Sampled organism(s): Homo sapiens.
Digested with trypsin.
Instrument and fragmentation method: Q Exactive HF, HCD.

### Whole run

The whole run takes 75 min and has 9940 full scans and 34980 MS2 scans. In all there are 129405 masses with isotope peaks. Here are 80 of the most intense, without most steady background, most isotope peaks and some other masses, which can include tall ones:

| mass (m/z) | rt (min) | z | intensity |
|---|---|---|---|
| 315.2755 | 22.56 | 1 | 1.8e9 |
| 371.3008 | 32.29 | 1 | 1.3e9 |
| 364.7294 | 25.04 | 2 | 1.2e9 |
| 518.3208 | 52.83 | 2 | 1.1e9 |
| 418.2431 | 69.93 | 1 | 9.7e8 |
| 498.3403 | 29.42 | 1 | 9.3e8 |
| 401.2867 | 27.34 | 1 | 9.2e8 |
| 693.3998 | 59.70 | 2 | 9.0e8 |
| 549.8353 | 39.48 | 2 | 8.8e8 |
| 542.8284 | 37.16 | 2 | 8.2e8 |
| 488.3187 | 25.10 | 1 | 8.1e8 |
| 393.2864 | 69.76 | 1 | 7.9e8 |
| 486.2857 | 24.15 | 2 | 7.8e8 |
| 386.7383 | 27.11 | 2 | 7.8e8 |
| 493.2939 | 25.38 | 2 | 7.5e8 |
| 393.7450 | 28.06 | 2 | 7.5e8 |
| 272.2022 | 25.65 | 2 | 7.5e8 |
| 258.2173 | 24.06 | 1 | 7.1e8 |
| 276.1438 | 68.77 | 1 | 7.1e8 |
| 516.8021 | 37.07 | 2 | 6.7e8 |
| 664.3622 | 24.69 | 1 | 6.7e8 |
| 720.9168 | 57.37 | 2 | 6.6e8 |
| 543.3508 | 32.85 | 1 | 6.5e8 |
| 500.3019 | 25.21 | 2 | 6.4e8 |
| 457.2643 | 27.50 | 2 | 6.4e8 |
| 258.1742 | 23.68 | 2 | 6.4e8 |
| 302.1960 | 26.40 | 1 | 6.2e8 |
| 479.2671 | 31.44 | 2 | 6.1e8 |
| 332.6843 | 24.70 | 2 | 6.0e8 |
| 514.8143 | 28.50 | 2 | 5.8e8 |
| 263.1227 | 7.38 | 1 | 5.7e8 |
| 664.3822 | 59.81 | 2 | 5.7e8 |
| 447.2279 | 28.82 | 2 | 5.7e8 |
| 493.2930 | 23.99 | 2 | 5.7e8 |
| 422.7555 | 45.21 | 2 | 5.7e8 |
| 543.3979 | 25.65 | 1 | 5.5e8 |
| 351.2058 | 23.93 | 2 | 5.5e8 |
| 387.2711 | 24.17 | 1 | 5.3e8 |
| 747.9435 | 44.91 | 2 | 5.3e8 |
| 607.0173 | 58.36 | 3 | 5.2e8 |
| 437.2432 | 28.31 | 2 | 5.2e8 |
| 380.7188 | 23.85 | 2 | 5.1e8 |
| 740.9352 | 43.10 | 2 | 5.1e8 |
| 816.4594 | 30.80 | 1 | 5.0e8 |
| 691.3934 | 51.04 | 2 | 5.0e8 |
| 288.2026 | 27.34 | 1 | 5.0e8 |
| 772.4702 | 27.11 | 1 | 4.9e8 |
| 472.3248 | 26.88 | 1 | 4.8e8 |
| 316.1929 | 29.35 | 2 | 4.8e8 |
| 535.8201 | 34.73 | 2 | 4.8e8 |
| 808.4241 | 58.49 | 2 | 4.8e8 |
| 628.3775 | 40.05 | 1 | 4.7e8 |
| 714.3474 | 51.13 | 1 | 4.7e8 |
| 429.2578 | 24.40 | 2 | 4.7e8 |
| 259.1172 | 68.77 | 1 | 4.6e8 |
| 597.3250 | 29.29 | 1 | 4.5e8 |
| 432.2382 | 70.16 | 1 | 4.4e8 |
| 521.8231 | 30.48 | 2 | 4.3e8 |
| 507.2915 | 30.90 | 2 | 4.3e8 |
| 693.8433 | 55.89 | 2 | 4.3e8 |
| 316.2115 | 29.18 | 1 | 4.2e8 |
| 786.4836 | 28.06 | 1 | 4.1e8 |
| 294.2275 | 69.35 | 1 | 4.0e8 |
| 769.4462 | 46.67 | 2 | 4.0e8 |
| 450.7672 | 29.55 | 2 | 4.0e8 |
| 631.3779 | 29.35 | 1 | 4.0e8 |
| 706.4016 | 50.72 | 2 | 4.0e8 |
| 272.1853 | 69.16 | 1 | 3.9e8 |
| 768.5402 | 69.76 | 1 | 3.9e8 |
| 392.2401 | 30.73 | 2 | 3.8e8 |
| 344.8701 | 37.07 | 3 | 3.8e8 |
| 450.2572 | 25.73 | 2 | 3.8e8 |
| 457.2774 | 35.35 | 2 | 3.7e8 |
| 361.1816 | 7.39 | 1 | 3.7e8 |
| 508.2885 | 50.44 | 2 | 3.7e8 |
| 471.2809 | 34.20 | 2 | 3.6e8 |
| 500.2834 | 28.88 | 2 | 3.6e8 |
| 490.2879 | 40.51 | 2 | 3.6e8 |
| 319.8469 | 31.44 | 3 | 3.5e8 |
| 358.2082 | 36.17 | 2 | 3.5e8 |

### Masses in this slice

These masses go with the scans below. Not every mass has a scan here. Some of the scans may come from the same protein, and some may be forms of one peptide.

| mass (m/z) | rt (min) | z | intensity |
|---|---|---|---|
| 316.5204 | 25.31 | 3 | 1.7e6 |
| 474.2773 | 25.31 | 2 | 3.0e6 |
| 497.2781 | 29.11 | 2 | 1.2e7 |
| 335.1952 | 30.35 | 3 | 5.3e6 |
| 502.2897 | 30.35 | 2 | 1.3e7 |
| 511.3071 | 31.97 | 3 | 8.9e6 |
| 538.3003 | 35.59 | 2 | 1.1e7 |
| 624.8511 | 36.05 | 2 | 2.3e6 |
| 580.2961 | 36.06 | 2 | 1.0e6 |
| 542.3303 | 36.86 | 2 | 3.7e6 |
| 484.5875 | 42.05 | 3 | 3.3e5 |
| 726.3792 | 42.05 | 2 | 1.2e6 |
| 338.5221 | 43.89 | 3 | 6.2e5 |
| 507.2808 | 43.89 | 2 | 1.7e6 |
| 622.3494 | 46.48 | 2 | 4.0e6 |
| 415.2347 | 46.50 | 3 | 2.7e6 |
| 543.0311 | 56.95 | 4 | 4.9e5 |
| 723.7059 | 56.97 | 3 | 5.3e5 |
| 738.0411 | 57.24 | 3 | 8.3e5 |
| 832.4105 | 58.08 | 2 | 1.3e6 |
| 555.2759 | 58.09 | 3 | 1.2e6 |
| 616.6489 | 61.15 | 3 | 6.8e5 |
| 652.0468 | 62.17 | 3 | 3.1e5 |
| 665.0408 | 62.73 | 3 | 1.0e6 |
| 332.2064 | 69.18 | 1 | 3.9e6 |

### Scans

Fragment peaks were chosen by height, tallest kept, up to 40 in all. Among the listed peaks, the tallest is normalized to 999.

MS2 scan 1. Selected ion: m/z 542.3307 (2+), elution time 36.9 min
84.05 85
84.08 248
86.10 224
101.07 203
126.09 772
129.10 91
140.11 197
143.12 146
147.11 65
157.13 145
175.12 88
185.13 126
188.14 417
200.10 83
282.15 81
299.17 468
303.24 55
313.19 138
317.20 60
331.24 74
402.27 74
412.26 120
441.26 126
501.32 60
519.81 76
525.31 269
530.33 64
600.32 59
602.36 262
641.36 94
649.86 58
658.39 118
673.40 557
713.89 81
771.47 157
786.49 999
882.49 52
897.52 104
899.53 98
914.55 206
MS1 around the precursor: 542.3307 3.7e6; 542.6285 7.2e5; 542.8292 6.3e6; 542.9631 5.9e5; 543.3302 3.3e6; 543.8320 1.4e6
Candidates, best first: {"LAQIQQAK[Propionyl]K": "90%"}
From: Double-stranded RNA-binding protein Staufen homolog 1 (STAU1, O95793) (or a close relative)
Ions assigned: Q-NH3 immonium (84.05) | K-NH3 immonium (84.08) | L/I immonium (86.10) | Q immonium (101.07) | y1-H2O+ (129.10) | y1+ (147.11) | a2+ (157.13) | b2+ (185.13) | b3+ (313.19) | y2+ (331.24) | y3+ (402.27) | y4+ (530.33) | y5-NH3+ (641.36) | y5+ (658.39) | y6+ (771.47) | y7+ (899.53)

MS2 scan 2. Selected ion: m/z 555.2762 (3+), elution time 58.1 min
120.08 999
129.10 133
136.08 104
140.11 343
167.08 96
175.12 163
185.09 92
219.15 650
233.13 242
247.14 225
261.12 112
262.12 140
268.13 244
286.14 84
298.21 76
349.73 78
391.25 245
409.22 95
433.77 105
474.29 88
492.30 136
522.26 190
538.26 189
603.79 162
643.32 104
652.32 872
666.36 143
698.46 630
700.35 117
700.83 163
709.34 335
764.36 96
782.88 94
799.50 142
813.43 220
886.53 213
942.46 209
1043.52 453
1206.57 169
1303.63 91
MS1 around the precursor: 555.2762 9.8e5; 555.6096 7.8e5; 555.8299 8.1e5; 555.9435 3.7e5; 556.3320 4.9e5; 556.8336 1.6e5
Candidates, best first: {"VFNPYTEFKEFSR": "99%"}
From: EF-hand domain-containing protein D2 (EFHD2, Q96C19)
Ions assigned: F immonium (120.08) | Y immonium (136.08) | y1+ (175.12) | a2+ (219.15) | b2+ (247.14) | y4-NH3++ (261.12) | internal FN (262.12) | y3+ (409.22) | y8++ (522.26) | y4+ (538.26) | y9++ (603.79) | y10-H2O++ (643.32) | y10++ (652.32) | y5+ (666.36) | y11-NH3++ (700.83) | y11++ (709.34) | y12++ (782.88) | y6+ (813.43) | y7+ (942.46) | y8+ (1043.52) | y10+ (1303.63)

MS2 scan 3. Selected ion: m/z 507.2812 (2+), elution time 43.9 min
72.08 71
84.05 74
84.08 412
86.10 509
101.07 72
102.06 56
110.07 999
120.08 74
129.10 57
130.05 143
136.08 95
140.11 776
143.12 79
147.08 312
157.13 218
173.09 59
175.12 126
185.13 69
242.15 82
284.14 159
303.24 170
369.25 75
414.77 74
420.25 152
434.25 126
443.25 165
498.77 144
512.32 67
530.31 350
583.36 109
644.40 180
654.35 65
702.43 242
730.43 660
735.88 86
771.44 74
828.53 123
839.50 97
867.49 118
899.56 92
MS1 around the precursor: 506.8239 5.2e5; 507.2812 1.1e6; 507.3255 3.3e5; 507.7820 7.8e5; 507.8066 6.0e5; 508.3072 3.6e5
Candidates, best first: {"IRLEAFHQ": "95%"}
From: Centromere protein K (CENPK, Q9BS16)
Ions assigned: E-H2O immonium (84.05) | L/I immonium (86.10) | Q immonium (101.07) | E immonium (102.06) | H immonium (110.07) | F immonium (120.08) | y1-NH3+ (130.05) | y1+ (147.08) | y2+ (284.14) | b7++ (434.25) | prec-NH3++ (498.77) | b4+ (512.32) | b5+ (583.36) | a6+ (702.43) | b6+ (730.43) | b7+ (867.49)

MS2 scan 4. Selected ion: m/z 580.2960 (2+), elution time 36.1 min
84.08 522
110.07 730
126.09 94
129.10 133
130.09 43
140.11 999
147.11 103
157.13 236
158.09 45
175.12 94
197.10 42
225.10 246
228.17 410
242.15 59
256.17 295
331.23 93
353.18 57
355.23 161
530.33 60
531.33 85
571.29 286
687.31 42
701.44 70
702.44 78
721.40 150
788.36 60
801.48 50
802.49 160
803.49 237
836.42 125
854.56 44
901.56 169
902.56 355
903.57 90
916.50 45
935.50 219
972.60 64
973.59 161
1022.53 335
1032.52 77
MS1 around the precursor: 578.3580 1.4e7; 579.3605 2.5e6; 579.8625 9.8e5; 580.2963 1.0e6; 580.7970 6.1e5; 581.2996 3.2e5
Candidates, best first: {"HSVDFK[Propionyl]QSR": "90%"}
From: Transcription factor ETV6 (ETV6, P41212)
Ions assigned: H immonium (110.07) | y1-NH3+ (158.09) | y1+ (175.12) | a2+ (197.10) | b2+ (225.10) | prec-H2O++ (571.29) | y5+ (721.40) | y6+ (836.42) | y7+ (935.50) | y8+ (1022.53)

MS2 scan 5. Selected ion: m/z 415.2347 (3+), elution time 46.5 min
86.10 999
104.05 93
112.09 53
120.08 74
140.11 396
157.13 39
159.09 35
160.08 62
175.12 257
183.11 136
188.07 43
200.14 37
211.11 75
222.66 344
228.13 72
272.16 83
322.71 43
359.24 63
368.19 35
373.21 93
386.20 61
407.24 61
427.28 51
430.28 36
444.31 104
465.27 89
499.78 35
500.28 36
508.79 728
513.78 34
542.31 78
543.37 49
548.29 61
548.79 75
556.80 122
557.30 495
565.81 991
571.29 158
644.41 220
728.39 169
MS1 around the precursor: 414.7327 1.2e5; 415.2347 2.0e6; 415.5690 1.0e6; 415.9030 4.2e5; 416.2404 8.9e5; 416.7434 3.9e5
Candidates, best first: {"LNSK[Propionyl]WDLRR": "90%"}
From: T-complex protein 1 subunit theta (CCT8, P50990)
Ions assigned: L/I immonium (86.10) | R-NH3 immonium (112.09) | W immonium (159.09) | y1+ (175.12) | a2+ (200.14) | b2-NH3+ (211.11) | y3++ (222.66) | b2+ (228.13) | internal SK[Propionyl] (272.16) | internal NSK[Propionyl]-H2O (368.19) | y5++ (373.21) | internal NSK[Propionyl] (386.20) | y3-NH3+ (427.28) | y3+ (444.31) | y6++ (465.27) | y7-H2O++ (499.78) | y7-NH3++ (500.28) | y7++ (508.79) | y4-NH3+ (542.31) | y8-H2O++ (556.80) | y8-NH3++ (557.30) | y8++ (565.81) | y5-NH3+ (728.39)

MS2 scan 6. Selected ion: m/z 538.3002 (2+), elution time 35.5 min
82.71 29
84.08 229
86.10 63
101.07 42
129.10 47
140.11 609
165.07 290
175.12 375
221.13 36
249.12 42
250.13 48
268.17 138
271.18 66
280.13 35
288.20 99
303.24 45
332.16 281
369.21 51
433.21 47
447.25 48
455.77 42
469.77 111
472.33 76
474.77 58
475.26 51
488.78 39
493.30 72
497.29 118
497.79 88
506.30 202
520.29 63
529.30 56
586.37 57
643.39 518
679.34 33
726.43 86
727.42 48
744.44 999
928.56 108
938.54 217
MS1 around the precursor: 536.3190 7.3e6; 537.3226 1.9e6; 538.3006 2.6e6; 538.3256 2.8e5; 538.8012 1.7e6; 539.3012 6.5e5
Candidates, best first: {"M[Oxidation]K[Propionyl]TGNK[Propionyl]IR": "90%"}
From: Large ribosomal subunit protein eL39 (RPL39, P62891) (or a close relative)
Ions assigned: L/I immonium (86.10) | y1+ (175.12) | b2-CH4SO+ (268.17) | y2-NH3+ (271.18) | y2+ (288.20) | b2+ (332.16) | b3-CH4SO+ (369.21) | b3+ (433.21) | y3+ (472.33) | prec-CH4SO++ (506.30) | prec-H2O++ (529.30) | y4+ (586.37) | y5+ (643.39) | y6-H2O+ (726.43) | y6+ (744.44) | y7+ (928.56)

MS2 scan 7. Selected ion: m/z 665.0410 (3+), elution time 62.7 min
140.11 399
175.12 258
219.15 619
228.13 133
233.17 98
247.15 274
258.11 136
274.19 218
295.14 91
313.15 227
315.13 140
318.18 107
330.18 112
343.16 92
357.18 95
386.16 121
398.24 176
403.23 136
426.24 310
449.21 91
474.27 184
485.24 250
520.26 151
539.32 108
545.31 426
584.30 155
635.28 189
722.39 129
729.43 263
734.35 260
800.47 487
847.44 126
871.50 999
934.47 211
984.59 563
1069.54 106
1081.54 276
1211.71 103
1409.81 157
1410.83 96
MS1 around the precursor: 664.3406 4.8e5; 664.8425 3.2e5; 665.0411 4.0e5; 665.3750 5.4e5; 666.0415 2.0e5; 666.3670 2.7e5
Candidates, best first: {"GAVDAAVPTNIIAAK[Propionyl]AAEVR": "90%"}
From: V-type proton ATPase subunit H (ATP6V1H, Q9UI12)
Ions assigned: y1+ (175.12) | b3+ (228.13) | internal DAA (258.11) | y2+ (274.19) | internal PTN-H2O (295.14) | internal PTN (313.15) | b4+ (343.16) | internal AVDA (357.18) | internal AAK[Propionyl]A (398.24) | y3+ (403.23) | internal PTNI (426.24) | y4+ (474.27) | b6+ (485.24) | internal PTNII (539.32) | y5+ (545.31) | b7+ (584.30) | y6+ (729.43) | y7+ (800.47) | y8+ (871.50) | y9+ (984.59) | y11+ (1211.71) | y13+ (1409.81)

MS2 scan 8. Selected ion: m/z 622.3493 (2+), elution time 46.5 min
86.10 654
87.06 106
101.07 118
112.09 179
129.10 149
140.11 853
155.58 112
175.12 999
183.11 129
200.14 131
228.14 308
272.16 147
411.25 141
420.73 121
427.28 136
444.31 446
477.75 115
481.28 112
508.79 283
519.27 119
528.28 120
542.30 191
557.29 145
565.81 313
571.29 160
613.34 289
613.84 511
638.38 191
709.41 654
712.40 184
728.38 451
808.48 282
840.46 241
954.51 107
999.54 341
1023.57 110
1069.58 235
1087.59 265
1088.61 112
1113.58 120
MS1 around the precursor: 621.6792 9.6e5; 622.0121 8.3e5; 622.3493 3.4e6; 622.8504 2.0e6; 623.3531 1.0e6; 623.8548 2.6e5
The same neutral mass as scan 5, at another charge and at about the same time. Shared peaks include that scan's b2+, y1+, y3+, y7++ and y8++.
Candidates, best first: {"LNSK[Propionyl]WDLRR": "90%"}
From: T-complex protein 1 subunit theta (CCT8, P50990)
Ions assigned: L/I immonium (86.10) | N immonium (87.06) | R-NH3 immonium (112.09) | y1+ (175.12) | a2+ (200.14) | b2+ (228.14) | internal SK[Propionyl] (272.16) | y3-NH3+ (427.28) | y3+ (444.31) | b4-H2O+ (481.28) | y7++ (508.79) | y4-NH3+ (542.30) | y8-NH3++ (557.29) | y8++ (565.81) | prec-H2O++ (613.34) | prec-NH3++ (613.84) | y5-NH3+ (728.38) | y7-NH3+ (999.54) | b8+ (1069.58) | y8-NH3+ (1113.58)

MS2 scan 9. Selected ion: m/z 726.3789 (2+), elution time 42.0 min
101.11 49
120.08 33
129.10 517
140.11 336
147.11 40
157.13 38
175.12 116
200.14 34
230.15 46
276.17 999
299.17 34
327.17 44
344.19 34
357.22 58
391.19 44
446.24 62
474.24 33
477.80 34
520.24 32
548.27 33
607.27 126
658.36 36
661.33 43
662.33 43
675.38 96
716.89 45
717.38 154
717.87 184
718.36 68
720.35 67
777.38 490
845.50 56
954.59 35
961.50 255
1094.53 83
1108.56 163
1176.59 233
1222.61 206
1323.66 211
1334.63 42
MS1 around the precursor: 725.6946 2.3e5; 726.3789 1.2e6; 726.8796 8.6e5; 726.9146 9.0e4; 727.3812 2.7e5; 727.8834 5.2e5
Candidates, best first: {"KTNFK[Propionyl]GLSEDTR": "90%"}
From: PHD finger protein 6 (PHF6, Q8IWS0)
Ions assigned: a1+ (101.11) | F immonium (120.08) | y1+ (175.12) | b2+ (230.15) | y2+ (276.17) | b3-NH3+ (327.17) | b3+ (344.19) | y3+ (391.19) | internal NFK[Propionyl] (446.24) | b4-NH3+ (474.24) | y4+ (520.24) | y5+ (607.27) | y11++ (662.33) | b5+ (675.38) | prec-H2O++ (717.38) | prec-NH3++ (717.87) | y6+ (720.35) | y7+ (777.38) | b7+ (845.50) | y8+ (961.50) | y9+ (1108.56) | b10+ (1176.59) | y10+ (1222.61) | y11+ (1323.66)

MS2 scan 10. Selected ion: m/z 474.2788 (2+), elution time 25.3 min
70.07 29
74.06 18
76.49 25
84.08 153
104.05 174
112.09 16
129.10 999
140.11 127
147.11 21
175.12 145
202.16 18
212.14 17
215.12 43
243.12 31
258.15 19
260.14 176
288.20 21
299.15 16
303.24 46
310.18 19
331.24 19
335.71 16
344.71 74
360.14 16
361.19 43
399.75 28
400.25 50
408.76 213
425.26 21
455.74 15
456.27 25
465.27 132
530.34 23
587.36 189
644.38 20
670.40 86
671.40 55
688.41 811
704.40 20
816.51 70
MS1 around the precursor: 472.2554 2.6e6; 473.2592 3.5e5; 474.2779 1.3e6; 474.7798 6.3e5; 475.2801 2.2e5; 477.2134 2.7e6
Candidates, best first: {"MKTGNKIR": "99%"}
From: Large ribosomal subunit protein eL39 (RPL39, P62891) (or a close relative)
Ions assigned: T immonium (74.06) | K-NH3 immonium (84.08) | M immonium (104.05) | R-NH3 immonium (112.09) | y1+ (175.12) | b2-NH3+ (243.12) | b2+ (260.14) | y2+ (288.20) | y6-H2O++ (335.71) | y6++ (344.71) | b3+ (361.19) | y7-H2O++ (399.75) | y7-NH3++ (400.25) | y7++ (408.76) | prec-H2O++ (465.27) | y4+ (530.34) | y5+ (587.36) | y6-H2O+ (670.40) | y6+ (688.41) | y7+ (816.51)

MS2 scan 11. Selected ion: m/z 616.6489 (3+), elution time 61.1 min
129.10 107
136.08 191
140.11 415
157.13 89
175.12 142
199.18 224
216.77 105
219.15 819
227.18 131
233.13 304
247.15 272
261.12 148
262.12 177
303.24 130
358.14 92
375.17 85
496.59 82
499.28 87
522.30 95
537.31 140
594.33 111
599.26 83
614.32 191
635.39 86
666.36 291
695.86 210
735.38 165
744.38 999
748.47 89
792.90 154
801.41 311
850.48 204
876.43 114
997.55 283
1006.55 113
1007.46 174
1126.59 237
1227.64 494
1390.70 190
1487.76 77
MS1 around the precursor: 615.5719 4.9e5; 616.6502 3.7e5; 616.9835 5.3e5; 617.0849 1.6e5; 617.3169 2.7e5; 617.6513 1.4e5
Relative to scan 2, the neutral mass is about 184.12 Da heavier. The peaks in common include scan 2's b2+. Shifted by that mass, divided by the ion's charge: that scan's y5+ to 850.48 (y6+ here), y6+ to 997.55 (y7+ here), y7+ to 1126.59 (y8+ here), y8+ to 1227.64 (y9+ here), y8++ to 614.32 (y9++ here).
Candidates, best first: {"VFNPYTEFK[Propionyl]EFSRK": "90%"}
From: EF-hand domain-containing protein D2 (EFHD2, Q96C19)
Ions assigned: y1-H2O+ (129.10) | Y immonium (136.08) | a2+ (219.15) | internal PY-CO (233.13) | b2+ (247.15) | internal PY (261.12) | internal FN (262.12) | internal NPY (375.17) | y11+++ (496.59) | y7++ (499.28) | y4+ (537.31) | y9++ (614.32) | y5+ (666.36) | y10++ (695.86) | y11-H2O++ (735.38) | y11++ (744.38) | y12-NH3++ (792.90) | y12++ (801.41) | y6+ (850.48) | y7+ (997.55) | y8+ (1126.59) | y9+ (1227.64) | y10+ (1390.70) | y11+ (1487.76)

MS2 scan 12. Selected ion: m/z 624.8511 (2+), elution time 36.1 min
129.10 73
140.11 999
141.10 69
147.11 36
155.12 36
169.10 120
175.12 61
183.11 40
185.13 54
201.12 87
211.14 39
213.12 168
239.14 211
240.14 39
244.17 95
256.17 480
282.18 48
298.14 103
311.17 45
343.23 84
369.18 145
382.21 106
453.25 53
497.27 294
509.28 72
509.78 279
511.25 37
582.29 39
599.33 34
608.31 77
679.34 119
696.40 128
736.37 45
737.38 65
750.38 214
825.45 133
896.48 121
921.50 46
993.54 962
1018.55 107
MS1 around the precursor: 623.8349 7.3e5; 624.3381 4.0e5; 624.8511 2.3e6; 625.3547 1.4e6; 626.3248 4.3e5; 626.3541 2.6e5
Candidates, best first: {"AK[Propionyl]PAEAPAAAAPK": "90%"}
From: Dihydrolipoyllysine-residue succinyltransferase component of 2-oxoglutarate dehydrogenase complex, mitochondrial (DLST, P36957)
Ions assigned: y1-H2O+ (129.10) | internal PA-CO (141.10) | y1+ (147.11) | internal PA (169.10) | b2-NH3+ (239.14) | y2+ (244.17) | b2+ (256.17) | internal K[Propionyl]P (282.18) | internal PAE (298.14) | internal APAA (311.17) | internal PAEA (369.18) | internal PAAAA (382.21) | y11++ (497.27) | y8+ (696.40) | y9+ (825.45) | y10+ (896.48) | y11+ (993.54)

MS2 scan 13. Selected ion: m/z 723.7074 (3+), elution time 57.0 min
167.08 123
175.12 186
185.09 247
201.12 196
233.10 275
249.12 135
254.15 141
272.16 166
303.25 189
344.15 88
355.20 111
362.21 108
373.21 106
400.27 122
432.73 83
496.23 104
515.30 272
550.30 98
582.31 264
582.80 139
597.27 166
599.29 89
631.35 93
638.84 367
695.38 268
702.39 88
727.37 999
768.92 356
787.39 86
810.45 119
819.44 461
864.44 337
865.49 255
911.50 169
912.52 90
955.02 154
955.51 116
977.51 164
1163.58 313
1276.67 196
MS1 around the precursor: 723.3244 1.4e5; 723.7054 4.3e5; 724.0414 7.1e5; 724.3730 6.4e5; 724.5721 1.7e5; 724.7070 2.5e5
Candidates, best first: {"EMSK[Propionyl]TFIIGELHPDDRPK": "90%"}
From: Cytochrome b5 (CYB5A, P00167)
Ions assigned: a2+ (233.10) | internal TF (249.12) | internal SK[Propionyl]-H2O (254.15) | internal SK[Propionyl] (272.16) | internal TFI (362.21) | y3+ (400.27) | y7++ (432.73) | y4+ (515.30) | y11++ (638.84) | y12++ (695.38) | y6+ (727.37) | y13++ (768.92) | y14++ (819.44) | y7+ (864.44) | y15++ (911.50) | y16++ (955.02) | y8+ (977.51) | y10+ (1163.58) | y11+ (1276.67)

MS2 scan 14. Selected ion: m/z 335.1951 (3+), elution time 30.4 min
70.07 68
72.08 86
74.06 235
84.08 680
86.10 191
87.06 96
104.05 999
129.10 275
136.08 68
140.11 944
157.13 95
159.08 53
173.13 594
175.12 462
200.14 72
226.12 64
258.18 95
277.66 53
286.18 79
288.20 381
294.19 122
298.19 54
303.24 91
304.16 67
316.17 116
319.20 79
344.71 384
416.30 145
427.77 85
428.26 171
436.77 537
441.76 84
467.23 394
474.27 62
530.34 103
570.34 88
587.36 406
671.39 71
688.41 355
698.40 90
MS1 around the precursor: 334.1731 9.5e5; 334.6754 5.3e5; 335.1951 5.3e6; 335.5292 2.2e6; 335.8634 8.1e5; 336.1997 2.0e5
Against scan 10, the neutral mass is about 56.02 Da heavier. Recurring here: that scan's y1+, y2+, y4+, y5+, y6+ and y6++. Moved by the same mass, divided by the ion's charge: that scan's b2+ to 316.17, y7++ to 436.77.
Candidates, best first: {"MK[Propionyl]TGNKIR": "90%"}
From: Large ribosomal subunit protein eL39 (RPL39, P62891) (or a close relative)
Ions assigned: T immonium (74.06) | K-NH3 immonium (84.08) | L/I immonium (86.10) | N immonium (87.06) | M immonium (104.05) | internal TG (159.08) | y1+ (175.12) | y3-NH3++ (200.14) | internal K[Propionyl]T-CO (258.18) | internal K[Propionyl]T (286.18) | y2+ (288.20) | y5++ (294.19) | b2+ (316.17) | y6++ (344.71) | y3+ (416.30) | y7-H2O++ (427.77) | y7-NH3++ (428.26) | y7++ (436.77) | y4+ (530.34) | y5-NH3+ (570.34) | y5+ (587.36) | y6-NH3+ (671.39) | y6+ (688.41)

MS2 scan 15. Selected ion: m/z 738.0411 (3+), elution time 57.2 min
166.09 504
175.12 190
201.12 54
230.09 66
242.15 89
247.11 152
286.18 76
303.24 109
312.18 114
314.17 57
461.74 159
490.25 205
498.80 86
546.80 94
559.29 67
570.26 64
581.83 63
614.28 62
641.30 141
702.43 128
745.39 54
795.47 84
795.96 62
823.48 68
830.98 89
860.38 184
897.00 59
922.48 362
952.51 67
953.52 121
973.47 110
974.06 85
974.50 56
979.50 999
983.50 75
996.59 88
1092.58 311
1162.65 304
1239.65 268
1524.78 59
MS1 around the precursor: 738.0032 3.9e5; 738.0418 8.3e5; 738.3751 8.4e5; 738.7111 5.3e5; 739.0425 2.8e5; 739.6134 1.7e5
Candidates, best first: {"VM[Oxidation]AGALEGDIFIGPK[Propionyl]AEEHR": "60%", "VM[Oxidation]AGALEGDLFIGPK[Propionyl]AEEHR": "30%"}
The I/L forms fit the peaks equally well.
From: Alpha-centractin (ACTR1A, P61163) (or a close relative)
Ions assigned (top candidate): y1+ (175.12) | internal GAL (242.15) | b2+ (247.11) | y2+ (312.18) | internal ALE (314.17) | y7++ (461.74) | y8++ (490.25) | y9++ (546.80) | b6+ (559.29) | y4+ (570.26) | y5+ (641.30) | b9+ (860.38) | y7+ (922.48) | b10+ (973.47) | y18-H2O++ (974.50) | y8+ (979.50) | y18++ (983.50) | y9+ (1092.58) | y10+ (1239.65) | y13+ (1524.78)

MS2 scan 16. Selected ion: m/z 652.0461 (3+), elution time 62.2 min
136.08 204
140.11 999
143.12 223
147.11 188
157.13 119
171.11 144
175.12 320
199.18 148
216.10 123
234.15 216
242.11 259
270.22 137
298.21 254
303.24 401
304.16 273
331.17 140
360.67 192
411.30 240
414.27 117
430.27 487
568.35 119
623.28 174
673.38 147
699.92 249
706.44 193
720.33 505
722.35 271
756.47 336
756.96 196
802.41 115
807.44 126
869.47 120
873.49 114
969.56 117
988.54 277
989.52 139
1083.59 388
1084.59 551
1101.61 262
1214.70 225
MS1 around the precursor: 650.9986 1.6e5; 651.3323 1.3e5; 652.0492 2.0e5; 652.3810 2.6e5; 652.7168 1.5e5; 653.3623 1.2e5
Candidates, best first: {"GGTNIIK[Propionyl]LIDTVKDPVSK": "90%"}
From: Casein kinase II subunit alpha' (CSNK2A2, P19784)
Ions assigned: y1+ (147.11) | b3+ (216.10) | y2+ (234.15) | internal IIK[Propionyl] (411.30) | y4+ (430.27) | y6+ (673.38) | y12++ (699.92) | y13++ (756.47) | y8+ (873.49) | y9+ (988.54) | y10-H2O+ (1083.59) | y10-NH3+ (1084.59) | y10+ (1101.61) | y11+ (1214.70)

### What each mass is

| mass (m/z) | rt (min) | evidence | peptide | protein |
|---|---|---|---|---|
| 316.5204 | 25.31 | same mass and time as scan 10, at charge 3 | MKTGNKIR | RPL39 (or a close relative) |
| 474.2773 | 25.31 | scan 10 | MKTGNKIR | RPL39 (or a close relative) |
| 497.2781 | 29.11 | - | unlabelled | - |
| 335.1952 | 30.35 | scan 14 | MK[Propionyl]TGNKIR | RPL39 (or a close relative) |
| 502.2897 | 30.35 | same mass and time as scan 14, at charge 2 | MK[Propionyl]TGNKIR | RPL39 (or a close relative) |
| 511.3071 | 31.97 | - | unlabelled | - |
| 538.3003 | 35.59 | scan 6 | M[Oxidation]K[Propionyl]TGNK[Propionyl]IR | RPL39 (or a close relative) |
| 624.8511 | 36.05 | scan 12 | AK[Propionyl]PAEAPAAAAPK | DLST |
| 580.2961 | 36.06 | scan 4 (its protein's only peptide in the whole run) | HSVDFK[Propionyl]QSR | ETV6 (rests on one peptide) |
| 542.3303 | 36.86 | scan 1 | LAQIQQAK[Propionyl]K | STAU1 (or a close relative) |
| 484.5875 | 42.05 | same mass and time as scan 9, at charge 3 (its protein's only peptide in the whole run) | KTNFK[Propionyl]GLSEDTR | PHF6 (rests on one peptide) |
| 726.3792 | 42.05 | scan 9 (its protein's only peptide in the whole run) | KTNFK[Propionyl]GLSEDTR | PHF6 (rests on one peptide) |
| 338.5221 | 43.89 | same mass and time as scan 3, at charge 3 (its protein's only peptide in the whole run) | IRLEAFHQ | CENPK (rests on one peptide) |
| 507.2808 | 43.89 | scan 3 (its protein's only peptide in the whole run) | IRLEAFHQ | CENPK (rests on one peptide) |
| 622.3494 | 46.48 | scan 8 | LNSK[Propionyl]WDLRR | CCT8 |
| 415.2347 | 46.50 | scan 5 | LNSK[Propionyl]WDLRR | CCT8 |
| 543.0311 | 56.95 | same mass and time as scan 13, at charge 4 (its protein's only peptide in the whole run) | EMSK[Propionyl]TFIIGELHPDDRPK | CYB5A (rests on one peptide) |
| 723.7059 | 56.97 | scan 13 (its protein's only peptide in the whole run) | EMSK[Propionyl]TFIIGELHPDDRPK | CYB5A (rests on one peptide) |
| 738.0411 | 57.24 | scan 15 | VM[Oxidation]AGALEGDIFIGPK[Propionyl]AEEHR (I or L uncertain) | ACTR1A (or a close relative) |
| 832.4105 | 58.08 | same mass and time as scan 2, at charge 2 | VFNPYTEFKEFSR | EFHD2 |
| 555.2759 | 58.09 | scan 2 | VFNPYTEFKEFSR | EFHD2 |
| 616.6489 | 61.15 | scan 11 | VFNPYTEFK[Propionyl]EFSRK | EFHD2 |
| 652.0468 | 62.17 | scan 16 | GGTNIIK[Propionyl]LIDTVKDPVSK | CSNK2A2 |
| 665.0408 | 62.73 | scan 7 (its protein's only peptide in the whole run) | GAVDAAVPTNIIAAK[Propionyl]AAEVR | ATP6V1H (rests on one peptide) |
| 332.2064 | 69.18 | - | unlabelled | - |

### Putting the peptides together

- Scans 2 and 11: 2 peptides of EF-hand domain-containing protein D2 (EFHD2, Q96C19). These scans cover residues 79-92 of its 240 residues.